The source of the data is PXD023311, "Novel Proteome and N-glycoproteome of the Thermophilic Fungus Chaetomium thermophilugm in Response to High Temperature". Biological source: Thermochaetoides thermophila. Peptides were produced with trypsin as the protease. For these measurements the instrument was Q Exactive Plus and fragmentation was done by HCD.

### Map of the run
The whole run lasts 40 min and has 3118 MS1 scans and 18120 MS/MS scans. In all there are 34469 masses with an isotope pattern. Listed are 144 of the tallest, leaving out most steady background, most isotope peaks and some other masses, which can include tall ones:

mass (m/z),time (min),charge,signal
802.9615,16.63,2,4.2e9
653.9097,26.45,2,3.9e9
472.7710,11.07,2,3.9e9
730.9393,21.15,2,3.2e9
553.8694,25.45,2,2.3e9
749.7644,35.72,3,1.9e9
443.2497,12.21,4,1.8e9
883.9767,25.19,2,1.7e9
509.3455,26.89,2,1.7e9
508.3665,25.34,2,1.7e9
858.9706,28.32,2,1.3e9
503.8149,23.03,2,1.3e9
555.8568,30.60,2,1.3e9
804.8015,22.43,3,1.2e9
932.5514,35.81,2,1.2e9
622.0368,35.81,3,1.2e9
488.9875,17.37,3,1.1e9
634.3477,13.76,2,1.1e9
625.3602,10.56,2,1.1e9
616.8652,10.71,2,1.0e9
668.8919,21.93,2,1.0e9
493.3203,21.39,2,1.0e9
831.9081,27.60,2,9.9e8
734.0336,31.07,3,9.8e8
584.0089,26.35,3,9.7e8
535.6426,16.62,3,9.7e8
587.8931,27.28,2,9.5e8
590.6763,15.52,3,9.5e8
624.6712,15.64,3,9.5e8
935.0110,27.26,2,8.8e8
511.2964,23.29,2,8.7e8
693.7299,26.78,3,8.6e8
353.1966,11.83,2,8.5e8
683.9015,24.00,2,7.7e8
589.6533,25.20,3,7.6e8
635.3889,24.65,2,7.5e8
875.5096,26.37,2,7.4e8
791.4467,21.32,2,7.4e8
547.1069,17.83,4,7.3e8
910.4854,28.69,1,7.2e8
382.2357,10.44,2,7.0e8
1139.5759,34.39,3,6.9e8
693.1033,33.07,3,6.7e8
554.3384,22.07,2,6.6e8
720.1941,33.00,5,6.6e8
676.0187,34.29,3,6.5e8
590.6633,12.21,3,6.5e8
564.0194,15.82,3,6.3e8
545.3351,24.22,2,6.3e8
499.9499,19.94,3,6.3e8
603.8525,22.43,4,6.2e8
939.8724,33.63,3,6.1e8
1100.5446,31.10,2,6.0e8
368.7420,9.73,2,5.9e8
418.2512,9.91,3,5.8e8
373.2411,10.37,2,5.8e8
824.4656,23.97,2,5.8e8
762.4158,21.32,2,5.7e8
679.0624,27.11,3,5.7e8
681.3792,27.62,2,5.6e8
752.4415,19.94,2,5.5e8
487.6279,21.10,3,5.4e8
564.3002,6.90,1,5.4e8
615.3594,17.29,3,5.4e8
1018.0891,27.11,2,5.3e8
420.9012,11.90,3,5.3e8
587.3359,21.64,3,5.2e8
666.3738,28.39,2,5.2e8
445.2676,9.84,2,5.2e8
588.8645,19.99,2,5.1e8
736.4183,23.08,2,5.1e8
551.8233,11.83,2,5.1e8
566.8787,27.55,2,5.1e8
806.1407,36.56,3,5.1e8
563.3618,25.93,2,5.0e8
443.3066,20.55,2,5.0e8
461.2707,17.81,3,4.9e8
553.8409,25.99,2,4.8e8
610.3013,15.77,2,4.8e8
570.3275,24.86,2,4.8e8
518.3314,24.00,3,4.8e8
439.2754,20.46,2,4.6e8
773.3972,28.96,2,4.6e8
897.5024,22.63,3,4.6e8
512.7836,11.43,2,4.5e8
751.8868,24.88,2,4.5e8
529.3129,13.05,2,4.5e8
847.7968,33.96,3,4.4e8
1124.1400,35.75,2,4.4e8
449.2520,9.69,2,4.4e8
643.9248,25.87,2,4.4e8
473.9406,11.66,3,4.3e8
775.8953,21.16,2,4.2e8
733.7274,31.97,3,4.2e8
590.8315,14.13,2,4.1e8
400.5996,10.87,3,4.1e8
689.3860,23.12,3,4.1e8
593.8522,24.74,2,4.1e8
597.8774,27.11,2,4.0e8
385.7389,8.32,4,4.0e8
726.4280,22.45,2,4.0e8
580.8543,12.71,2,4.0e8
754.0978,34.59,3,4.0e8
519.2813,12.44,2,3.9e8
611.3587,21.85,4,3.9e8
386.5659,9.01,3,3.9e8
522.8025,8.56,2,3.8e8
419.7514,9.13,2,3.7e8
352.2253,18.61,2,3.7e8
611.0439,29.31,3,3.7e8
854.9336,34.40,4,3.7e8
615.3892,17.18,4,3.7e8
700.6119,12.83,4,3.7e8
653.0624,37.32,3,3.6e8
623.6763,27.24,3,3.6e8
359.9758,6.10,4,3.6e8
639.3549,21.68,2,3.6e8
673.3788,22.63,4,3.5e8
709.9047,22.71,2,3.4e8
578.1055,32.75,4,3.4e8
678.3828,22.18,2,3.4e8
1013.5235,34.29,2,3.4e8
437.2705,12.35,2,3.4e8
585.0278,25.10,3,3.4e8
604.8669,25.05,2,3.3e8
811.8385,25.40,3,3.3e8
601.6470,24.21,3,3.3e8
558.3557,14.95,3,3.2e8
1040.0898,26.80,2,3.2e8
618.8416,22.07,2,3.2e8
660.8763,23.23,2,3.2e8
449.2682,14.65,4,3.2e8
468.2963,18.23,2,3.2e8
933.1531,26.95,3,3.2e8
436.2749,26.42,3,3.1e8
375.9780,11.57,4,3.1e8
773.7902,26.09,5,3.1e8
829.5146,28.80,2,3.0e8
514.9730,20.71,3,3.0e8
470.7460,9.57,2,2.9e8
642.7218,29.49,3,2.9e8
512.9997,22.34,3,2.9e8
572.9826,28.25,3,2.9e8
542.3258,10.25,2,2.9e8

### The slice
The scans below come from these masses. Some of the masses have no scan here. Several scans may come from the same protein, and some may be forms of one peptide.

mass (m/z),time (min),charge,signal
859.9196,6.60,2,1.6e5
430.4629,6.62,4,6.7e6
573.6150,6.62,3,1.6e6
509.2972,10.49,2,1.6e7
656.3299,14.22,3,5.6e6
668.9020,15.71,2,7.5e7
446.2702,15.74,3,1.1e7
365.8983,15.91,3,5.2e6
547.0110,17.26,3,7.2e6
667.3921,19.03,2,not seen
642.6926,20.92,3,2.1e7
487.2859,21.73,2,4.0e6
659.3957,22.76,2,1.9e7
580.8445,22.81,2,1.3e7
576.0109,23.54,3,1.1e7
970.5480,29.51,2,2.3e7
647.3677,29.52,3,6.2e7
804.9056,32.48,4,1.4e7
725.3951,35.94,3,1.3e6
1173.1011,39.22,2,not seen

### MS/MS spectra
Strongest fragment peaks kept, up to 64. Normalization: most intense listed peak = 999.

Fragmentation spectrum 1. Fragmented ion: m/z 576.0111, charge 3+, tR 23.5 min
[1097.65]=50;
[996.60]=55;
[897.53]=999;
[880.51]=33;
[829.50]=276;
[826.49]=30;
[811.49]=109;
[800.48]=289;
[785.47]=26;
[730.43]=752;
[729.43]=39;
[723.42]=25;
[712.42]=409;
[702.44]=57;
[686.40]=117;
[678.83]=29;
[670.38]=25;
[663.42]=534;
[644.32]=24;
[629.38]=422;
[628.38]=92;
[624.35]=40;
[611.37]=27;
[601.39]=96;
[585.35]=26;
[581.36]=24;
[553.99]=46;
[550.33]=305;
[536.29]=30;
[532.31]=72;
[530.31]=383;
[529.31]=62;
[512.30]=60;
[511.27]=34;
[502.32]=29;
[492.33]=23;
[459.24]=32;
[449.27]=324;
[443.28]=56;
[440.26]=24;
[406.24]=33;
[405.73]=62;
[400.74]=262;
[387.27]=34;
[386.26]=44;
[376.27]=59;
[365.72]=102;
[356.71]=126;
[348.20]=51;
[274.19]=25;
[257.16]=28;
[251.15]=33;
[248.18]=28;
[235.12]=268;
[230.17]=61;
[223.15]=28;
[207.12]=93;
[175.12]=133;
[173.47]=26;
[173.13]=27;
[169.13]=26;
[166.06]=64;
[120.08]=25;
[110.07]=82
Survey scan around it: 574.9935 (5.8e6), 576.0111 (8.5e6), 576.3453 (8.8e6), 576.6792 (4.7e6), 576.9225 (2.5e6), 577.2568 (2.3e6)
Ions assigned:
175.12,y1
274.19,y2
387.27,y3
550.33,y4
663.42,y5
800.48,y6
400.74,y6^2+
897.53,y7
449.27,y7^2+
996.60,y8
1097.65,y9
386.26,b2
443.28,b3
530.31,b4
629.38,b5
730.43,b6
829.50,b7
532.31,b9^2+
670.38,b11^2+
257.16,y2-17
880.51,y7-17
512.30,b4-18
611.37,b5-18
712.42,b6-18
811.49,b7-18
502.32,a4
601.39,a5
702.44,a6
207.12,internal PH-28
223.15,internal HL-28
235.12,internal PH
251.15,internal HL
348.20,internal PHL
511.27,internal PHLY
624.35,internal PHLYI
723.42,internal PHLYIV
110.07,Imm-H
230.17,intact tag
Peptide call: [TMT6plex]-GVGSVTVPHLYIVR (confidence 99%)

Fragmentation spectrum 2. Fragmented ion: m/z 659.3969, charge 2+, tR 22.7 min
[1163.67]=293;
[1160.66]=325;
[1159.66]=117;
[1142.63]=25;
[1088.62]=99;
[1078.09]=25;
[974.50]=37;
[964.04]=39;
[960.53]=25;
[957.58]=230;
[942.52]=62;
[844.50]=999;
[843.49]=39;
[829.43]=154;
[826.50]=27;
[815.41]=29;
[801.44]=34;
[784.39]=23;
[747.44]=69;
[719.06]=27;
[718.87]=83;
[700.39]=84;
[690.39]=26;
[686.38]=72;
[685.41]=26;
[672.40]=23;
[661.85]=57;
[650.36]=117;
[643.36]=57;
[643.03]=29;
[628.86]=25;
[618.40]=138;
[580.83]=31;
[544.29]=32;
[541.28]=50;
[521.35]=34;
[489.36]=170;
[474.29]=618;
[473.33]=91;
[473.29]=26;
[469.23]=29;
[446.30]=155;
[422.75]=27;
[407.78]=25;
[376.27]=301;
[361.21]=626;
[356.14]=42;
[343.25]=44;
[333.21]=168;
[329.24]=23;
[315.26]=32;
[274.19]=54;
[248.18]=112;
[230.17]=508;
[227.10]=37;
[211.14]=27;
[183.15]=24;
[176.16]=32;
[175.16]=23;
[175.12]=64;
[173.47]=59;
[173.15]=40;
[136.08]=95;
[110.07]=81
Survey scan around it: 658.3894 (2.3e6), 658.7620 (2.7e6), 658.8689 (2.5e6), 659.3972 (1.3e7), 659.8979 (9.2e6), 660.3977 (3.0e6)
Ions assigned:
376.27,y1
489.36,y2
618.40,y3
747.44,y4
844.50,y5
422.75,y5^2+
957.58,y6
361.21,b1
474.29,b2
700.39,b4
829.43,b5
942.52,b6
333.21,a1
446.30,a2
672.40,a4
801.44,a5
183.15,internal LP-28
211.14,internal LP
227.10,internal PE
356.14,internal PEE
469.23,internal LPEE
230.17,intact tag
Peptide call: [TMT6plex]-MLPEEIK[TMT6plex] (confidence 99%)

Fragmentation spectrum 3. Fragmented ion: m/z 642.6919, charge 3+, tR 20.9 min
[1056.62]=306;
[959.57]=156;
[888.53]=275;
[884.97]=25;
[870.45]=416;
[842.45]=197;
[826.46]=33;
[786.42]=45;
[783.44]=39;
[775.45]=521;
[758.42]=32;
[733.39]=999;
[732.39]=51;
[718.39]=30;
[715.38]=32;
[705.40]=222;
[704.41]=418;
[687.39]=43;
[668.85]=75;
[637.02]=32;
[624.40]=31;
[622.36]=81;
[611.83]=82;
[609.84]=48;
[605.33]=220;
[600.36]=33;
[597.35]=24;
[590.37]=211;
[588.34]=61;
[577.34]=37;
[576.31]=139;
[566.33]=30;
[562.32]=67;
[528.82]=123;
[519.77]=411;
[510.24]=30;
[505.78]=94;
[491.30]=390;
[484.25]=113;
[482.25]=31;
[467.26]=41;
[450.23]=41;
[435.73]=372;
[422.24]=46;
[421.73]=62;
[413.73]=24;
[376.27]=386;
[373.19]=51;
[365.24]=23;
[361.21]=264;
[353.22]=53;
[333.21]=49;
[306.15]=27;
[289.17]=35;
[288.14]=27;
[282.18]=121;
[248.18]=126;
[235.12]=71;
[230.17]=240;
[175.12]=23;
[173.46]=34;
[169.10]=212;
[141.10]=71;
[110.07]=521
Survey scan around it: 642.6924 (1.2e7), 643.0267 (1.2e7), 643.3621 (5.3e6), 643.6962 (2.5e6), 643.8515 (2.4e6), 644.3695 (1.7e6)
Ions assigned:
376.27,y1
491.30,y2
590.37,y3
704.41,y4
775.45,y5
888.53,y6
959.57,y7
1056.62,y8
528.82,y8^2+
597.35,y9^2+
783.44,y12^2+
361.21,b1
605.33,b3
733.39,b4
870.45,b5
435.73,b5^2+
484.25,b6^2+
519.77,b7^2+
576.31,b8^2+
611.83,b9^2+
668.85,b10^2+
718.39,b11^2+
687.39,y4-17
758.42,y5-17
588.34,y9-18^2+
715.38,b4-18
333.21,a1
577.34,a3
705.40,a4
842.45,a5
637.02,precursor-17^3+
141.10,internal PA-28
169.10,internal PA
235.12,internal HP
282.18,internal PAL
306.15,internal HPA
353.22,internal PALA
373.19,internal PFQ
467.26,internal PALAN
510.24,internal PFQH
566.33,internal PALANV
110.07,Imm-H
230.17,intact tag
Peptide call: [TMT6plex]-MPFQHPALANVDK[TMT6plex] (confidence 99%)

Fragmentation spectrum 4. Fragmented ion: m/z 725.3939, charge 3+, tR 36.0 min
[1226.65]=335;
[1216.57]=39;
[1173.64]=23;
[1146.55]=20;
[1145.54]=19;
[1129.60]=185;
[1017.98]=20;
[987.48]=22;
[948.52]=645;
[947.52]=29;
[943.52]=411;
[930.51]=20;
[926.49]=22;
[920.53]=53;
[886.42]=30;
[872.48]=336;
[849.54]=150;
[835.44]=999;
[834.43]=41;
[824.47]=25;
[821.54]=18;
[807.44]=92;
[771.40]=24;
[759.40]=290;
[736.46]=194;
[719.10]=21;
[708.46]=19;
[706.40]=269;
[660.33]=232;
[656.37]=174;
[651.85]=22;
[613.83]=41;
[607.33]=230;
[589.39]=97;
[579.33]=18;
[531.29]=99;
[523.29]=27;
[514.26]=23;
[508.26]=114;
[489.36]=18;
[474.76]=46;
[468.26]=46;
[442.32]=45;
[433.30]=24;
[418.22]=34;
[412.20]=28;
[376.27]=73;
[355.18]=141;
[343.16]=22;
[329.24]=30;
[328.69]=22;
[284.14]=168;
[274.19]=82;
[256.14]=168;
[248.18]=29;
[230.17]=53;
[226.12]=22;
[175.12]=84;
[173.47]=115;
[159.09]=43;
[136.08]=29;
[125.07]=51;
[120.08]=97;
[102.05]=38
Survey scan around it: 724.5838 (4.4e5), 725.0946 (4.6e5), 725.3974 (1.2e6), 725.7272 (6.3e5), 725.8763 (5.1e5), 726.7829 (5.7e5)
Ions assigned:
175.12,y1
274.19,y2
531.29,y4
660.33,y5
759.40,y6
872.48,y7
943.52,y8
1129.60,y9
1226.65,y10
613.83,y10^2+
508.26,b2
607.33,b3
706.40,b4
835.44,b5
948.52,b6
514.26,y4-17
926.49,y8-17
930.51,b6-18
579.33,a3
807.44,a5
920.53,a6
256.14,internal PW-28
284.14,internal PW
355.18,internal PWA
468.26,internal LPWA
102.05,Imm-E
136.08,Imm-Y
159.09,Imm-W
230.17,intact tag
Peptide call: [TMT6plex]-YDVVELPWALVEQEVR (confidence 99%)

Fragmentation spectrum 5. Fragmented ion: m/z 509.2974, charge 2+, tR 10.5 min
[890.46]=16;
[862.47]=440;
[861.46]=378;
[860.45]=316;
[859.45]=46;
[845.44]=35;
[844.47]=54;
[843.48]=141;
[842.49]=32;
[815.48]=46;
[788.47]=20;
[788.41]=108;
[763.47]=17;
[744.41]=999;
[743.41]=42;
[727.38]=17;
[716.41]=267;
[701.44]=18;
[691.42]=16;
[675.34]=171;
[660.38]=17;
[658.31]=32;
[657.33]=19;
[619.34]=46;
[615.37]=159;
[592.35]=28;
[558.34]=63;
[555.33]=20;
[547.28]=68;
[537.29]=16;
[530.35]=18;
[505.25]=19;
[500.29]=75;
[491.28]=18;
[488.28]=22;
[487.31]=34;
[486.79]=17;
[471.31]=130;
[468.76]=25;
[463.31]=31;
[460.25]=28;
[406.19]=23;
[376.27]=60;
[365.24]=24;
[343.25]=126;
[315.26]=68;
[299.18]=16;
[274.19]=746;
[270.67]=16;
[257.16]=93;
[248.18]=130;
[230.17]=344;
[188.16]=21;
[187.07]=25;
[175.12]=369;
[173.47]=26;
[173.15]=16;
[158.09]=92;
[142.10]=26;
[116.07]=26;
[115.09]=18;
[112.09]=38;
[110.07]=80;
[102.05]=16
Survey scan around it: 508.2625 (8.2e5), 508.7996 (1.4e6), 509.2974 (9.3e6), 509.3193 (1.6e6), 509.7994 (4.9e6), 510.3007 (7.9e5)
Ions assigned:
175.12,y1
274.19,y2
460.25,y4
547.28,y5
675.34,y6
343.25,b1
471.31,b2
558.34,b3
615.37,b4
744.41,b5
843.48,b6
158.09,y1-17
257.16,y2-17
657.33,y6-18
658.31,y6-17
727.38,b5-17
315.26,a1
530.35,a3
716.41,a5
815.48,a6
500.29,precursor-18^2+
187.07,internal GE
102.05,Imm-E
112.09,Imm-R-17
230.17,intact tag
Peptide call: [TMT6plex]-LQSGEVR (confidence 99%)

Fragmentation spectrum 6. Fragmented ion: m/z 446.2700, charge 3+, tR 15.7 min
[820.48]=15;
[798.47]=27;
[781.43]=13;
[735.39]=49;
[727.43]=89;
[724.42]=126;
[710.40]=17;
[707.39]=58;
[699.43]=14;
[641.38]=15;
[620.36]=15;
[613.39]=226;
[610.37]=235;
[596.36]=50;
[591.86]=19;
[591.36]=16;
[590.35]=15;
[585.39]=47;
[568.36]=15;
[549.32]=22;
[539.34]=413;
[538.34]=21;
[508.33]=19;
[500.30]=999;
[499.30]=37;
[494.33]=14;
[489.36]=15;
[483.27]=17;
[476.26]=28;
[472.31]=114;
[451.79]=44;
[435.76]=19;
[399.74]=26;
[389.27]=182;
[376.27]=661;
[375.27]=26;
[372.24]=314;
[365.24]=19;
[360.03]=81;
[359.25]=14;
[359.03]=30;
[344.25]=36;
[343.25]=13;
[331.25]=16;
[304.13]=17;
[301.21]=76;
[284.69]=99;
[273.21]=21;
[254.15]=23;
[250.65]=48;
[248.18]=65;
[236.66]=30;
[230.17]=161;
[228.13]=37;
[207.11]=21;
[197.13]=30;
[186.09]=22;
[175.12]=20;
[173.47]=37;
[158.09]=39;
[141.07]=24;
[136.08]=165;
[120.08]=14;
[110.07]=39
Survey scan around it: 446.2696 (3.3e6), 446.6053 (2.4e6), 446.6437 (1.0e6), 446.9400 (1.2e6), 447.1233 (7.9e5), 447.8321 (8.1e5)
Ions assigned:
376.27,y1
539.34,y2
610.37,y3
724.42,y4
301.21,b1
372.24,b2
500.30,b3
613.39,b4
727.43,b5
798.47,b6
359.25,y1-17
707.39,y4-17
820.48,y5-17
483.27,b3-17
596.36,b4-17
710.40,b5-17
781.43,b6-17
273.21,a1
344.25,a2
472.31,a3
585.39,a4
699.43,a5
158.09,internal NA-28
186.09,internal NA
228.13,internal IN
136.08,Imm-Y
230.17,intact tag
Peptide call: [TMT6plex]-AAQINAYK[TMT6plex] (confidence 99%)

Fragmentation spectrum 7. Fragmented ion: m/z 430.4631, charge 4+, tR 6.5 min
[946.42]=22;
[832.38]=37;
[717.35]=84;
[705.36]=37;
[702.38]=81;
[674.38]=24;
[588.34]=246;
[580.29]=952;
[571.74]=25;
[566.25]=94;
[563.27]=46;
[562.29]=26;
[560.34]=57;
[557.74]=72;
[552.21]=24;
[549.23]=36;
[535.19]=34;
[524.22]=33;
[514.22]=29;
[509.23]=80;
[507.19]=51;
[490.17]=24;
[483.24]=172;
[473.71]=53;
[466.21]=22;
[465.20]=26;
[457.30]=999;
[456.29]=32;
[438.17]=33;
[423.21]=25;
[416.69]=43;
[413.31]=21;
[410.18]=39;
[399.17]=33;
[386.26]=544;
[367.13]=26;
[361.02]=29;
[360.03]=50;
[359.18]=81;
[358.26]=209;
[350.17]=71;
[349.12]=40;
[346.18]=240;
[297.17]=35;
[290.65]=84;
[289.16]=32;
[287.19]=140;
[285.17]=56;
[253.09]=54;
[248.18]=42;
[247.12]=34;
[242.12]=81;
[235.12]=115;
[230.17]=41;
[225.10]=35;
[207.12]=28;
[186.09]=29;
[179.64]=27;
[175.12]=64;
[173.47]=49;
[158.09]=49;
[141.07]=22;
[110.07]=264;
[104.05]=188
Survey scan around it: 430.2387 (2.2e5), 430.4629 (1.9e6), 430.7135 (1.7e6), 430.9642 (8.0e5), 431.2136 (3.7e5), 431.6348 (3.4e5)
Ions assigned:
175.12,y1
289.16,y3
346.18,y4
483.24,y5
242.12,y5^2+
580.29,y6
290.65,y6^2+
717.35,y7
359.18,y7^2+
832.38,y8
416.69,y8^2+
946.42,y9
473.71,y9^2+
509.23,y10^2+
566.25,y11^2+
287.19,b1
386.26,b2
457.30,b3
588.34,b4
702.38,b5
158.09,y1-17
466.21,y5-17
563.27,y6-17
465.20,y9-17^2+
557.74,y11-17^2+
358.26,a2
560.34,a4
674.38,a5
186.09,internal NA
207.12,internal HP-28
225.10,internal DH-28
235.12,internal HP
253.09,internal DH
367.13,internal NDH
438.17,internal ANDH
104.05,Imm-M
110.07,Imm-H
230.17,intact tag
Peptide call: [TMT6plex]-GVAMNANDHPHGGGR (confidence 99%)

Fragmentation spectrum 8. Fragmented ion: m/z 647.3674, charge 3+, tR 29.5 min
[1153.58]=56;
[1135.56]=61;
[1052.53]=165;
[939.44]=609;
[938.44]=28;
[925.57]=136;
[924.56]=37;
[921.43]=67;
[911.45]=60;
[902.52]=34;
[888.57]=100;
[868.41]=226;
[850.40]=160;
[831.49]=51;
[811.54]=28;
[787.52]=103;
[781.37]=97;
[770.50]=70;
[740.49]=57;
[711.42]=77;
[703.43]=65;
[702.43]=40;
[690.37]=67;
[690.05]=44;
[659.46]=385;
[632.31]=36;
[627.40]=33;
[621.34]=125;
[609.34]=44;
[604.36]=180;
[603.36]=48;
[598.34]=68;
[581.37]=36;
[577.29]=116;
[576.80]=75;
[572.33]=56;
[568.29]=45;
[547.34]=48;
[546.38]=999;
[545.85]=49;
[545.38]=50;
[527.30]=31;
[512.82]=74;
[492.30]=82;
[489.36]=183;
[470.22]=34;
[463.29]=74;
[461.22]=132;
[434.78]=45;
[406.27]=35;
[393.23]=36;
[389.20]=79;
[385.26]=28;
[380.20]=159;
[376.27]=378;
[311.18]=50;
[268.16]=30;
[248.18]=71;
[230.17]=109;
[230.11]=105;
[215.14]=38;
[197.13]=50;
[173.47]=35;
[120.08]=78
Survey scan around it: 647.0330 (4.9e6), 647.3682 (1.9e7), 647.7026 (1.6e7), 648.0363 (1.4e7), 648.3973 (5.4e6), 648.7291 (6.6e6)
Ions assigned:
376.27,y1
489.36,y2
546.38,y3
659.46,y4
787.52,y5
888.57,y6
393.23,b1
492.30,b2
621.34,b3
781.37,b4
868.41,b5
939.44,b6
1052.53,b7
1153.58,b8
770.50,y5-17
850.40,b5-18
921.43,b6-18
1135.56,b8-18
911.45,a6
197.13,internal LT-18
215.14,internal LT
230.11,internal TQ
230.17,intact tag
Peptide call: [TMT6plex]-YVEC[Carbamidomethyl]SALTQLGLK[TMT6plex] (confidence 99%)

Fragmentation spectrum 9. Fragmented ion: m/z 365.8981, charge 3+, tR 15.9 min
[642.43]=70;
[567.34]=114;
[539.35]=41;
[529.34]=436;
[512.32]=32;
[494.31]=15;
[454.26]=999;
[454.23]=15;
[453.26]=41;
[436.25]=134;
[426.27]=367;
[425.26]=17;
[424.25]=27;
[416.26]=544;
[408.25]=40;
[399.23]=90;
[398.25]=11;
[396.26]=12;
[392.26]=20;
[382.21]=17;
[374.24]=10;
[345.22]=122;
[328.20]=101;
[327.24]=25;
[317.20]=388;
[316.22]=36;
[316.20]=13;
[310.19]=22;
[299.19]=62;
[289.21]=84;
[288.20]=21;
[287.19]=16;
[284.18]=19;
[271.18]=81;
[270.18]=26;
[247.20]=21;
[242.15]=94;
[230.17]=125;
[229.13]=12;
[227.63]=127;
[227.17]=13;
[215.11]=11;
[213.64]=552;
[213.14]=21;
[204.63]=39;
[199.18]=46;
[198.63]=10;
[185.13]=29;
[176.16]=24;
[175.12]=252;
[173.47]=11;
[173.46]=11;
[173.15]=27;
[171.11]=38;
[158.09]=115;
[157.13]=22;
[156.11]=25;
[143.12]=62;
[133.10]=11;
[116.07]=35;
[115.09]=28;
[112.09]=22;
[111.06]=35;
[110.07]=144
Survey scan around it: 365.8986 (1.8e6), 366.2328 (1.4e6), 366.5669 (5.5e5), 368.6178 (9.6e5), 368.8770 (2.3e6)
Ions assigned:
175.12,y1
288.20,y2
345.22,y3
416.26,y4
529.34,y5
642.43,y6
317.20,b1
454.26,b2
227.63,b2^2+
567.34,b3
284.18,b3^2+
158.09,y1-17
271.18,y2-17
328.20,y3-17
398.25,y4-18
399.23,y4-17
512.32,y5-17
436.25,b2-18
289.21,a1
426.27,a2
539.35,a3
143.12,internal GL-28
157.13,internal LA-28
171.11,internal GL
185.13,internal LA
199.18,internal LL-28
227.17,internal LL
242.15,internal LAG
110.07,Imm-H
112.09,Imm-R-17
230.17,intact tag
Peptide call: [TMT6plex]-SHLLAGLR (confidence 99%)

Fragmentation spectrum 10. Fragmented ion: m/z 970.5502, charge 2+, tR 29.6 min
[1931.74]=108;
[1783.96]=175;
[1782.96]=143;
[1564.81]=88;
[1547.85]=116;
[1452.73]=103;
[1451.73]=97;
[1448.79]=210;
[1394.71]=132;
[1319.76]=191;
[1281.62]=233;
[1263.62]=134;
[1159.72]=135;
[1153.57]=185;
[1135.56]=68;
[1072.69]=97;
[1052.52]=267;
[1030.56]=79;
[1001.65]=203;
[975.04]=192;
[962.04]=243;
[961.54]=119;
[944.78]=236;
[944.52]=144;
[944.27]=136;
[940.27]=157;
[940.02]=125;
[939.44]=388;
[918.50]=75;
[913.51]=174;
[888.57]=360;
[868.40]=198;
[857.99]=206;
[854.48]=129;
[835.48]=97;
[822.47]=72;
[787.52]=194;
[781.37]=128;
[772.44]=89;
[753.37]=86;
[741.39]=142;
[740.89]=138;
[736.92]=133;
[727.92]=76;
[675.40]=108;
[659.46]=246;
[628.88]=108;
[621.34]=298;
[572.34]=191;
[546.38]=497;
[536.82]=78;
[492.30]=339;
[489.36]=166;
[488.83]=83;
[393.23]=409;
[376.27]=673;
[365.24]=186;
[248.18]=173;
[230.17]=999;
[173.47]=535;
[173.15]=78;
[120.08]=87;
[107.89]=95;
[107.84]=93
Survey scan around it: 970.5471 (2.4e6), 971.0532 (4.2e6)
Same neutral mass as scan 8, at another charge and at about the same time. Shared peaks include that scan's b7, b8, y1, y2, y3, y4, y5 and y6.
Ions assigned:
376.27,y1
489.36,y2
546.38,y3
659.46,y4
787.52,y5
888.57,y6
1001.65,y7
1072.69,y8
1159.72,y9
1319.76,y10
1448.79,y11
1547.85,y12
393.23,b1
492.30,b2
621.34,b3
781.37,b4
868.40,b5
939.44,b6
1052.52,b7
1153.57,b8
1281.62,b9
1394.71,b10
1451.73,b11
1564.81,b12
1135.56,b8-18
1263.62,b9-18
365.24,a1
753.37,a4
961.54,precursor-18^2+
962.04,precursor-17^2+
230.17,intact tag
1452.73,b11 13C
Peptide call: [TMT6plex]-YVEC[Carbamidomethyl]SALTQLGLK[TMT6plex] (confidence 99%)

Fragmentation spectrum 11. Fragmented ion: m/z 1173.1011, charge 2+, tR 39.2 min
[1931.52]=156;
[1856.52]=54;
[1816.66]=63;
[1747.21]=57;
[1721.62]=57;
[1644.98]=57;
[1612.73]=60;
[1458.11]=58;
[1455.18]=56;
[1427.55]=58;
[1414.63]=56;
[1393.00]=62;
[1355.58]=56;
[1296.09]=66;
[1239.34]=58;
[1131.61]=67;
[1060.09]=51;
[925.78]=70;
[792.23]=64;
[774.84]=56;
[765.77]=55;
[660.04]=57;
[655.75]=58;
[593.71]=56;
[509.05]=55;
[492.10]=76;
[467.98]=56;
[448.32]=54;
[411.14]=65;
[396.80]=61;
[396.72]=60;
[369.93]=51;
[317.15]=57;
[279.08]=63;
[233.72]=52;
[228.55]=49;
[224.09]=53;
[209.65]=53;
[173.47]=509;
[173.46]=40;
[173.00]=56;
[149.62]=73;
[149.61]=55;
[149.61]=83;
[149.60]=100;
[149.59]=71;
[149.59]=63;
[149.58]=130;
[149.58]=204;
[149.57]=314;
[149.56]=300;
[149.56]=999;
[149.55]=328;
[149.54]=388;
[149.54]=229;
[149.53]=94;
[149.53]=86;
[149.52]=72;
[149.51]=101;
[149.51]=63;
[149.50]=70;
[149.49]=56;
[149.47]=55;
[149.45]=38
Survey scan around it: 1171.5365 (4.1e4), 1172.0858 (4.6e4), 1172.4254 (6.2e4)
Ions assigned: no assignments
Peptide call: none found

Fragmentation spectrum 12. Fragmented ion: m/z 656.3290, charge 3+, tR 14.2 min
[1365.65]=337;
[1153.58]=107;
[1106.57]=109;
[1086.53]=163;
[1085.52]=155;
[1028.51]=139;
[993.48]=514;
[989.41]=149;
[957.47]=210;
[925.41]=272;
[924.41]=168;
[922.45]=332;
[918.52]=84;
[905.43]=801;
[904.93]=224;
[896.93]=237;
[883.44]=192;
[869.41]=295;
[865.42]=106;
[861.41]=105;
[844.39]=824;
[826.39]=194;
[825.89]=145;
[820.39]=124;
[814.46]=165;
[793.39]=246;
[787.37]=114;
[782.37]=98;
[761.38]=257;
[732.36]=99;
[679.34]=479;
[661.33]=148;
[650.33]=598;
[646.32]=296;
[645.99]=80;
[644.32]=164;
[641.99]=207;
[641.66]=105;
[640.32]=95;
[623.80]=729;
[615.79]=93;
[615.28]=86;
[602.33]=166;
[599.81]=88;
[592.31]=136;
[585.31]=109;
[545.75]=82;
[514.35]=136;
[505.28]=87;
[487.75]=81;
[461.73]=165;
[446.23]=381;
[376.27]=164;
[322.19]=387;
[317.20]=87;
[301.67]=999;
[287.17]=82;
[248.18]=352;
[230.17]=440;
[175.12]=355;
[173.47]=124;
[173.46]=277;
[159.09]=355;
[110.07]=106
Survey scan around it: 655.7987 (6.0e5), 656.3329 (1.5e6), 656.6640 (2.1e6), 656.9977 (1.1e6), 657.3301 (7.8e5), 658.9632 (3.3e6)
Ions assigned:
175.12,y1
446.23,y4
602.33,y5
301.67,y5^2+
861.41,y8
487.75,y9^2+
782.37,y15^2+
825.89,y16^2+
317.20,b1
505.28,b3
592.31,b4
679.34,b5
865.42,b6
922.45,b7
993.48,b8
1106.57,b9
1365.65,b12
761.38,b13^2+
896.93,b16^2+
585.31,y5-17
787.37,y7-17
844.39,y8-17
957.47,y9-17
1028.51,y10-17
1085.52,y11-17
661.33,b5-18
650.33,precursor-18^3+
159.09,Imm-W
230.17,intact tag
826.39,y16^2+ 13C
1086.53,y11-17 13C
Peptide call: [TMT6plex]-SSTSSWGAIGSDRPSSR (confidence 99%)

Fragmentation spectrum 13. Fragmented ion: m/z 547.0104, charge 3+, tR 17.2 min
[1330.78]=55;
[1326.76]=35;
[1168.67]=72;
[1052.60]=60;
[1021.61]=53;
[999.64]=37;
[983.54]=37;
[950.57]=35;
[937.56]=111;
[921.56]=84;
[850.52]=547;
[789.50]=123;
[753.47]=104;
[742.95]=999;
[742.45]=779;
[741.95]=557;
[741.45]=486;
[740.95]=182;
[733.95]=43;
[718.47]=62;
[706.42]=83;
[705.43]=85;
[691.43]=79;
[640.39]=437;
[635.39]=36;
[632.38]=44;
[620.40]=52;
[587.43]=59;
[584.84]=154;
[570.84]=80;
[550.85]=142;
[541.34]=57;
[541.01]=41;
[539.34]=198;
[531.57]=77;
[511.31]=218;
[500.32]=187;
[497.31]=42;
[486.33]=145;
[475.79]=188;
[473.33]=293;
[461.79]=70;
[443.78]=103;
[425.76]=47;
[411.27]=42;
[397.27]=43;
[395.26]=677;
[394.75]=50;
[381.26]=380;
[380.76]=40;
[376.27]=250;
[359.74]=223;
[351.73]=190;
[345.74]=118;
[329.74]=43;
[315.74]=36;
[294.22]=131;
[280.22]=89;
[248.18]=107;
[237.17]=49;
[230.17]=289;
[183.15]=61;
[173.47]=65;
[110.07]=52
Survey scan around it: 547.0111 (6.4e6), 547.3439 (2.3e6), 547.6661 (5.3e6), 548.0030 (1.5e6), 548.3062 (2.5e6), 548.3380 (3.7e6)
Ions assigned:
376.27,y1
539.34,y2
640.39,y3
753.47,y4
850.52,y5
425.76,y5^2+
921.56,y6
1052.60,y7
587.43,b1
294.22,b1^2+
718.47,b2
359.74,b2^2+
789.50,b3
395.26,b3^2+
443.78,b4^2+
999.64,b5
500.32,b5^2+
550.85,b6^2+
632.38,b7^2+
541.01,precursor-18^3+
230.17,intact tag
541.34,precursor-18^3+ 13C
Peptide call: [TMT6plex]-K[TMT6plex]MAPITYK[TMT6plex] (confidence 99%)
Apparently also in the isolation window: [TMT6plex]-K[TMT6plex]AYEAFPK[TMT6plex], 3+, precursor 547.67. Ions: y2 473.33, y3 620.40, y4 691.43, b4 950.57, y6 983.54, b5 1021.61, b6 1168.67

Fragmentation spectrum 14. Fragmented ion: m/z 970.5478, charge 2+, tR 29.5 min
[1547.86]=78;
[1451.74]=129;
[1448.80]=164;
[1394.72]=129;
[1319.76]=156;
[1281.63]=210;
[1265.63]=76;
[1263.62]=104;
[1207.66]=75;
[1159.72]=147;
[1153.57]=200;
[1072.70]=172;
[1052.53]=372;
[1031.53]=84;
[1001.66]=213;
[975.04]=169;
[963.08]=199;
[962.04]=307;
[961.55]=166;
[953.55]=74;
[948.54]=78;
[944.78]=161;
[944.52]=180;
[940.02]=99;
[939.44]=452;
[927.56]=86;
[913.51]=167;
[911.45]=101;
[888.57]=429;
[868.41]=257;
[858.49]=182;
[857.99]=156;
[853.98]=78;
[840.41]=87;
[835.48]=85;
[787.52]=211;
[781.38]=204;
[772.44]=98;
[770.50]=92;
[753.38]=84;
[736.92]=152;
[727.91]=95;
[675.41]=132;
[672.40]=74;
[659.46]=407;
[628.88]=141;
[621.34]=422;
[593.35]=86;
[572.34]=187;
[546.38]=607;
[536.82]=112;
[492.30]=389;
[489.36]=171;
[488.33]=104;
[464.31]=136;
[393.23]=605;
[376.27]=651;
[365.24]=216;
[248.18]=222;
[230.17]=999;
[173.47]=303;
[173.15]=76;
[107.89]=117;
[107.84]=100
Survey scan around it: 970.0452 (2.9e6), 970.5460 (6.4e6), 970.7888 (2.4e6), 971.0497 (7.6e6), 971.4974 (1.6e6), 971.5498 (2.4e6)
Same neutral mass as scan 8, in a different charge state and at about the same time. The peaks in common include that scan's b7, b8, y1, y2, y3, y4, y5 and y6.
Ions assigned:
376.27,y1
489.36,y2
546.38,y3
659.46,y4
787.52,y5
888.57,y6
1001.66,y7
1072.70,y8
1159.72,y9
1319.76,y10
1448.80,y11
1547.86,y12
393.23,b1
492.30,b2
621.34,b3
781.38,b4
868.41,b5
939.44,b6
1052.53,b7
1153.57,b8
1281.63,b9
1394.72,b10
1451.74,b11
770.50,y5-17
1263.62,b9-18
365.24,a1
464.31,a2
593.35,a3
753.38,a4
840.41,a5
911.45,a6
961.55,precursor-18^2+
962.04,precursor-17^2+
230.17,intact tag
Peptide call: [TMT6plex]-YVEC[Carbamidomethyl]SALTQLGLK[TMT6plex] (confidence 99%)

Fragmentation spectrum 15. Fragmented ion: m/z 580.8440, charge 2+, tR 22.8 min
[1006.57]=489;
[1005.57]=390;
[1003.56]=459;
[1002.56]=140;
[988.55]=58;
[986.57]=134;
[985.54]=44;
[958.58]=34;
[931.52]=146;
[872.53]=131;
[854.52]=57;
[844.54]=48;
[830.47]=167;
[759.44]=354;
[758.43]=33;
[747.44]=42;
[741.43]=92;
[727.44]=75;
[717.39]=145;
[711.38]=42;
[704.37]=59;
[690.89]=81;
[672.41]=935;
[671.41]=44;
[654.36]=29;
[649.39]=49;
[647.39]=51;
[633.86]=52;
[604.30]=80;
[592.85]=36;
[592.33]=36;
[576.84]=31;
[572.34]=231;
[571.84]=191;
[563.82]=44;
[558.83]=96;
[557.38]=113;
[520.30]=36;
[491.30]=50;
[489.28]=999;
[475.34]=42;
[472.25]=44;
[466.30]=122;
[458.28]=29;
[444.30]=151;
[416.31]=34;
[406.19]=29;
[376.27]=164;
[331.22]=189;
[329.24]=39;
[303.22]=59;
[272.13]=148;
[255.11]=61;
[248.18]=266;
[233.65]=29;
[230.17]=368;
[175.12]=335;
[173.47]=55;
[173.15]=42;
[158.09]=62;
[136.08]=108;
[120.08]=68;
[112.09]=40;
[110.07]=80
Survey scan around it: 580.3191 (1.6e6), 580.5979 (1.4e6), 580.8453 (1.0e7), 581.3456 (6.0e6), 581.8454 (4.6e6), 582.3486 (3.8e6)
Ions assigned:
175.12,y1
489.28,y4
604.30,y5
717.39,y6
830.47,y7
331.22,b1
444.30,b2
557.38,b3
672.41,b4
759.44,b5
872.53,b6
986.57,b7
158.09,y1-17
272.13,y2-17
472.25,y4-17
741.43,b5-18
854.52,b6-18
303.22,a1
416.31,a2
958.58,a7
571.84,precursor-18^2+
572.34,precursor-17^2+
112.09,Imm-R-17
230.17,intact tag
Peptide call: [TMT6plex]-TILDSLNR (confidence 99%)

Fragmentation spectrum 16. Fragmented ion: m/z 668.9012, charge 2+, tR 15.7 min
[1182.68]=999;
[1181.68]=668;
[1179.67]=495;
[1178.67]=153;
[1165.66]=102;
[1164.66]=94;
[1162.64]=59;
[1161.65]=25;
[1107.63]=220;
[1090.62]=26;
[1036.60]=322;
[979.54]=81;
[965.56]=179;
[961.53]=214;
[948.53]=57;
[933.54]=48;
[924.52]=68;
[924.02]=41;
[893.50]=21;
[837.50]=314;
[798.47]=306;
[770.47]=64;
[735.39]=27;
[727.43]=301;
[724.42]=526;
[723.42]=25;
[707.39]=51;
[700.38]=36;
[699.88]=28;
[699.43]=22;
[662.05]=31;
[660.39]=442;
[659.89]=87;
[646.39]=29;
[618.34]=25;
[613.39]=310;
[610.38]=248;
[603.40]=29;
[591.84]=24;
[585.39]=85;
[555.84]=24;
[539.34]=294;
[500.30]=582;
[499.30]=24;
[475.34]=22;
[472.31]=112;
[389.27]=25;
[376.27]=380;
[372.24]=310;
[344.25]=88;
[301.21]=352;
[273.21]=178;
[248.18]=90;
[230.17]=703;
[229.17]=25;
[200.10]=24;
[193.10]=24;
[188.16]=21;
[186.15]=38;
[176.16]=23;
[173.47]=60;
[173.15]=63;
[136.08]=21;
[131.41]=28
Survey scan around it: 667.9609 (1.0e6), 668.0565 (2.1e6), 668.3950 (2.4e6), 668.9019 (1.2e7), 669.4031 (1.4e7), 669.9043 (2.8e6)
The same neutral mass as scan 6, at another charge and at about the same time. Shared peaks include scan 6's b3, b4, b5, b6, y1, y2, y3 and y4.
Ions assigned:
376.27,y1
539.34,y2
610.38,y3
724.42,y4
837.50,y5
965.56,y6
1036.60,y7
301.21,b1
372.24,b2
500.30,b3
613.39,b4
727.43,b5
798.47,b6
961.53,b7
707.39,y4-17
948.53,y6-17
273.21,a1
344.25,a2
472.31,a3
585.39,a4
770.47,a6
933.54,a7
659.89,precursor-18^2+
660.39,precursor-17^2+
200.10,internal AQ
136.08,Imm-Y
230.17,intact tag
Peptide call: [TMT6plex]-AAQINAYK[TMT6plex] (confidence 99%)

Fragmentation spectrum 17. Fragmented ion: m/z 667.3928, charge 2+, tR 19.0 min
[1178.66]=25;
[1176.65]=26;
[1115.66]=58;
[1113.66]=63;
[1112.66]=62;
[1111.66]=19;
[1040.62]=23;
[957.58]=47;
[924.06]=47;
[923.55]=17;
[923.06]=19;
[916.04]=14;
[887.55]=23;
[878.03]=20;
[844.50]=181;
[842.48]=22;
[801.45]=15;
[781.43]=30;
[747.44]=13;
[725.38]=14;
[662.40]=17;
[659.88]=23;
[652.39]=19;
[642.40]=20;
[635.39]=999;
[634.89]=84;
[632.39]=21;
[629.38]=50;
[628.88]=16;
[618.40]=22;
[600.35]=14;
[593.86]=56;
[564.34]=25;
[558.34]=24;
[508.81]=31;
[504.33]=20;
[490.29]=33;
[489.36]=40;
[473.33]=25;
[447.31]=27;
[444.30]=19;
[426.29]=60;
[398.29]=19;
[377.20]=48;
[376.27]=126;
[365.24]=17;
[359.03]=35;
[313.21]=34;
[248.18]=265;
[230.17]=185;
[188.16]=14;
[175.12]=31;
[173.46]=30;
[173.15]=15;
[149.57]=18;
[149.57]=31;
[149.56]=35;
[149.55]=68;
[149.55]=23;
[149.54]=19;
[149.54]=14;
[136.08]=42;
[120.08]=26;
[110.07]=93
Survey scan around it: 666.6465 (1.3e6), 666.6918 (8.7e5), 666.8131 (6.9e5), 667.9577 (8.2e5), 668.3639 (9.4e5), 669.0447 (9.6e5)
Against scan 2, this peptide measures about 15.99 Da heavier. Recurring here: scan 2's y1, y2, y3, y4, y5 and y6. Moved by the same mass: scan 2's b1 to 377.20, b2 to 490.29.
Ions assigned:
376.27,y1
489.36,y2
618.40,y3
747.44,y4
844.50,y5
957.58,y6
377.20,b1
490.29,b2
426.29,b2-64
781.43,b5-64
635.39,precursor-64^2+
230.17,intact tag
Peptide call: [TMT6plex]-M[Oxidation]LPEEIK[TMT6plex] (confidence 90%)

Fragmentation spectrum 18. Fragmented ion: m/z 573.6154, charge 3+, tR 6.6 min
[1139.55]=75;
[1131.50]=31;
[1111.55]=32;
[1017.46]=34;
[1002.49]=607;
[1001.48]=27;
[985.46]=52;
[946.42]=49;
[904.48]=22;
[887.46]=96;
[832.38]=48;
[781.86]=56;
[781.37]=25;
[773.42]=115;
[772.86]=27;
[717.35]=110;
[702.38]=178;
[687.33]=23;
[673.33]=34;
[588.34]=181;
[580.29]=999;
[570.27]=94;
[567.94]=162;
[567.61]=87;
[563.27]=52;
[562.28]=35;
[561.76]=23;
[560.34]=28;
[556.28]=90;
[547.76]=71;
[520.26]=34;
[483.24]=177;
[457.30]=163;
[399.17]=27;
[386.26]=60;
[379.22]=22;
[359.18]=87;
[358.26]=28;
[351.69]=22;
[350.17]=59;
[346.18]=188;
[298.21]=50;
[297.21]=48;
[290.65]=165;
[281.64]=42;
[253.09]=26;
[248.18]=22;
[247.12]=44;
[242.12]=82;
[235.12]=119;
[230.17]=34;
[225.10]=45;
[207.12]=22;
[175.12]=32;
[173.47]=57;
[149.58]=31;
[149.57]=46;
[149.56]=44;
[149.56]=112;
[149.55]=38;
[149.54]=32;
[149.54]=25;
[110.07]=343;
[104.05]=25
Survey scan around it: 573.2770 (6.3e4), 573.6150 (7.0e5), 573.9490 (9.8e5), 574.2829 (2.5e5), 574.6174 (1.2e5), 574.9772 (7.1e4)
Same neutral mass as scan 7, at another charge and at about the same time. Recurring here: scan 7's y5, y5^2+, y6, y6^2+, y7, y7^2+, y8 and y9.
Ions assigned:
175.12,y1
346.18,y4
483.24,y5
242.12,y5^2+
580.29,y6
290.65,y6^2+
717.35,y7
359.18,y7^2+
832.38,y8
946.42,y9
1017.46,y10
1131.50,y11
386.26,b2
457.30,b3
588.34,b4
702.38,b5
773.42,b6
887.46,b7
1002.49,b8
1139.55,b9
570.27,b9^2+
687.33,b11^2+
772.86,b14^2+
563.27,y6-17
985.46,b8-17
561.76,b9-17^2+
358.26,a2
1111.55,a9
567.61,precursor-18^3+
567.94,precursor-17^3+
207.12,internal HP-28
225.10,internal DH-28
235.12,internal HP
253.09,internal DH
104.05,Imm-M
110.07,Imm-H
230.17,intact tag
Peptide call: [TMT6plex]-GVAMNANDHPHGGGR (confidence 99%)

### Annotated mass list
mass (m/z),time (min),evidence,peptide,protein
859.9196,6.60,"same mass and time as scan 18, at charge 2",[TMT6plex]-GVAMNANDHPHGGGR,Large ribosomal subunit protein uL2m (G0S0G9)
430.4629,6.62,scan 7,[TMT6plex]-GVAMNANDHPHGGGR,Large ribosomal subunit protein uL2m (G0S0G9)
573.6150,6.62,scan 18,[TMT6plex]-GVAMNANDHPHGGGR,Large ribosomal subunit protein uL2m (G0S0G9)
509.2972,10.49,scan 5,[TMT6plex]-LQSGEVR,Large ribosomal subunit protein uL2m (G0S0G9)
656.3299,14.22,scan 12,[TMT6plex]-SSTSSWGAIGSDRPSSR,Uncharacterized protein (G0S9Z7)
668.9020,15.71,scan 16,[TMT6plex]-AAQINAYK[TMT6plex],GTPase rac-like protein (G0S1B9)
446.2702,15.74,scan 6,[TMT6plex]-AAQINAYK[TMT6plex],GTPase rac-like protein (G0S1B9)
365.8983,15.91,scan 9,[TMT6plex]-SHLLAGLR,Uncharacterized protein (G0S9Z7)
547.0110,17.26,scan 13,[TMT6plex]-K[TMT6plex]MAPITYK[TMT6plex],GTPase rac-like protein (G0S1B9)
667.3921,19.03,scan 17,[TMT6plex]-M[Oxidation]LPEEIK[TMT6plex],Ribonuclease III-like protein (G0SCV2)
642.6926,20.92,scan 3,[TMT6plex]-MPFQHPALANVDK[TMT6plex],Ribonuclease III-like protein (G0SCV2)
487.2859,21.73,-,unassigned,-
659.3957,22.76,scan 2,[TMT6plex]-MLPEEIK[TMT6plex],Ribonuclease III-like protein (G0SCV2)
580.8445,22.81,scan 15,[TMT6plex]-TILDSLNR,Protein transport protein SEC24 (G0SB06)
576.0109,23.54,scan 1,[TMT6plex]-GVGSVTVPHLYIVR,Protein transport protein SEC24 (G0SB06)
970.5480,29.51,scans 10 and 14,[TMT6plex]-YVEC[Carbamidomethyl]SALTQLGLK[TMT6plex],GTPase rac-like protein (G0S1B9)
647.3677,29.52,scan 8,[TMT6plex]-YVEC[Carbamidomethyl]SALTQLGLK[TMT6plex],GTPase rac-like protein (G0S1B9)
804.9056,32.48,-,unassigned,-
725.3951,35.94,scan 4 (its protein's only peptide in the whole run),[TMT6plex]-YDVVELPWALVEQEVR,Rubisco LSMT substrate-binding domain-containing protein (G0SCV0) (rests on one peptide)
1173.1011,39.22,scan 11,unassigned,-

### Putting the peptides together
- Scans 1 and 15: 2 peptides of Protein transport protein SEC24 (CTHT_0048450, G0SB06, Chaetomium thermophilum). These scans cover residues 361-368 and 890-903 of its 942 residues.
- Scans 2, 3 and 17: 2 peptides of Ribonuclease III-like protein (CTHT_0050320, G0SCV2, Chaetomium thermophilum). These scans cover residues 114-120 and 175-187 of its 539 residues.
- Scans 5, 7 and 18: 2 peptides of Large ribosomal subunit protein uL2m (CTHT_0009980, G0S0G9, Chaetomium thermophilum). These scans cover residues 277-283 and 323-337 of its 387 residues.
- Scans 6, 8, 10, 13, 14 and 16: 3 peptides of GTPase rac-like protein (CTHT_0013050, G0S1B9, Chaetomium thermophilum). These scans cover residues 137-144 and 150-170 of its 199 residues.
- Scans 9 and 12: 2 peptides of Uncharacterized protein (CTHT_0040470, G0S9Z7, Chaetomium thermophilum). These scans cover residues 61-68 and 531-547 of its 621 residues.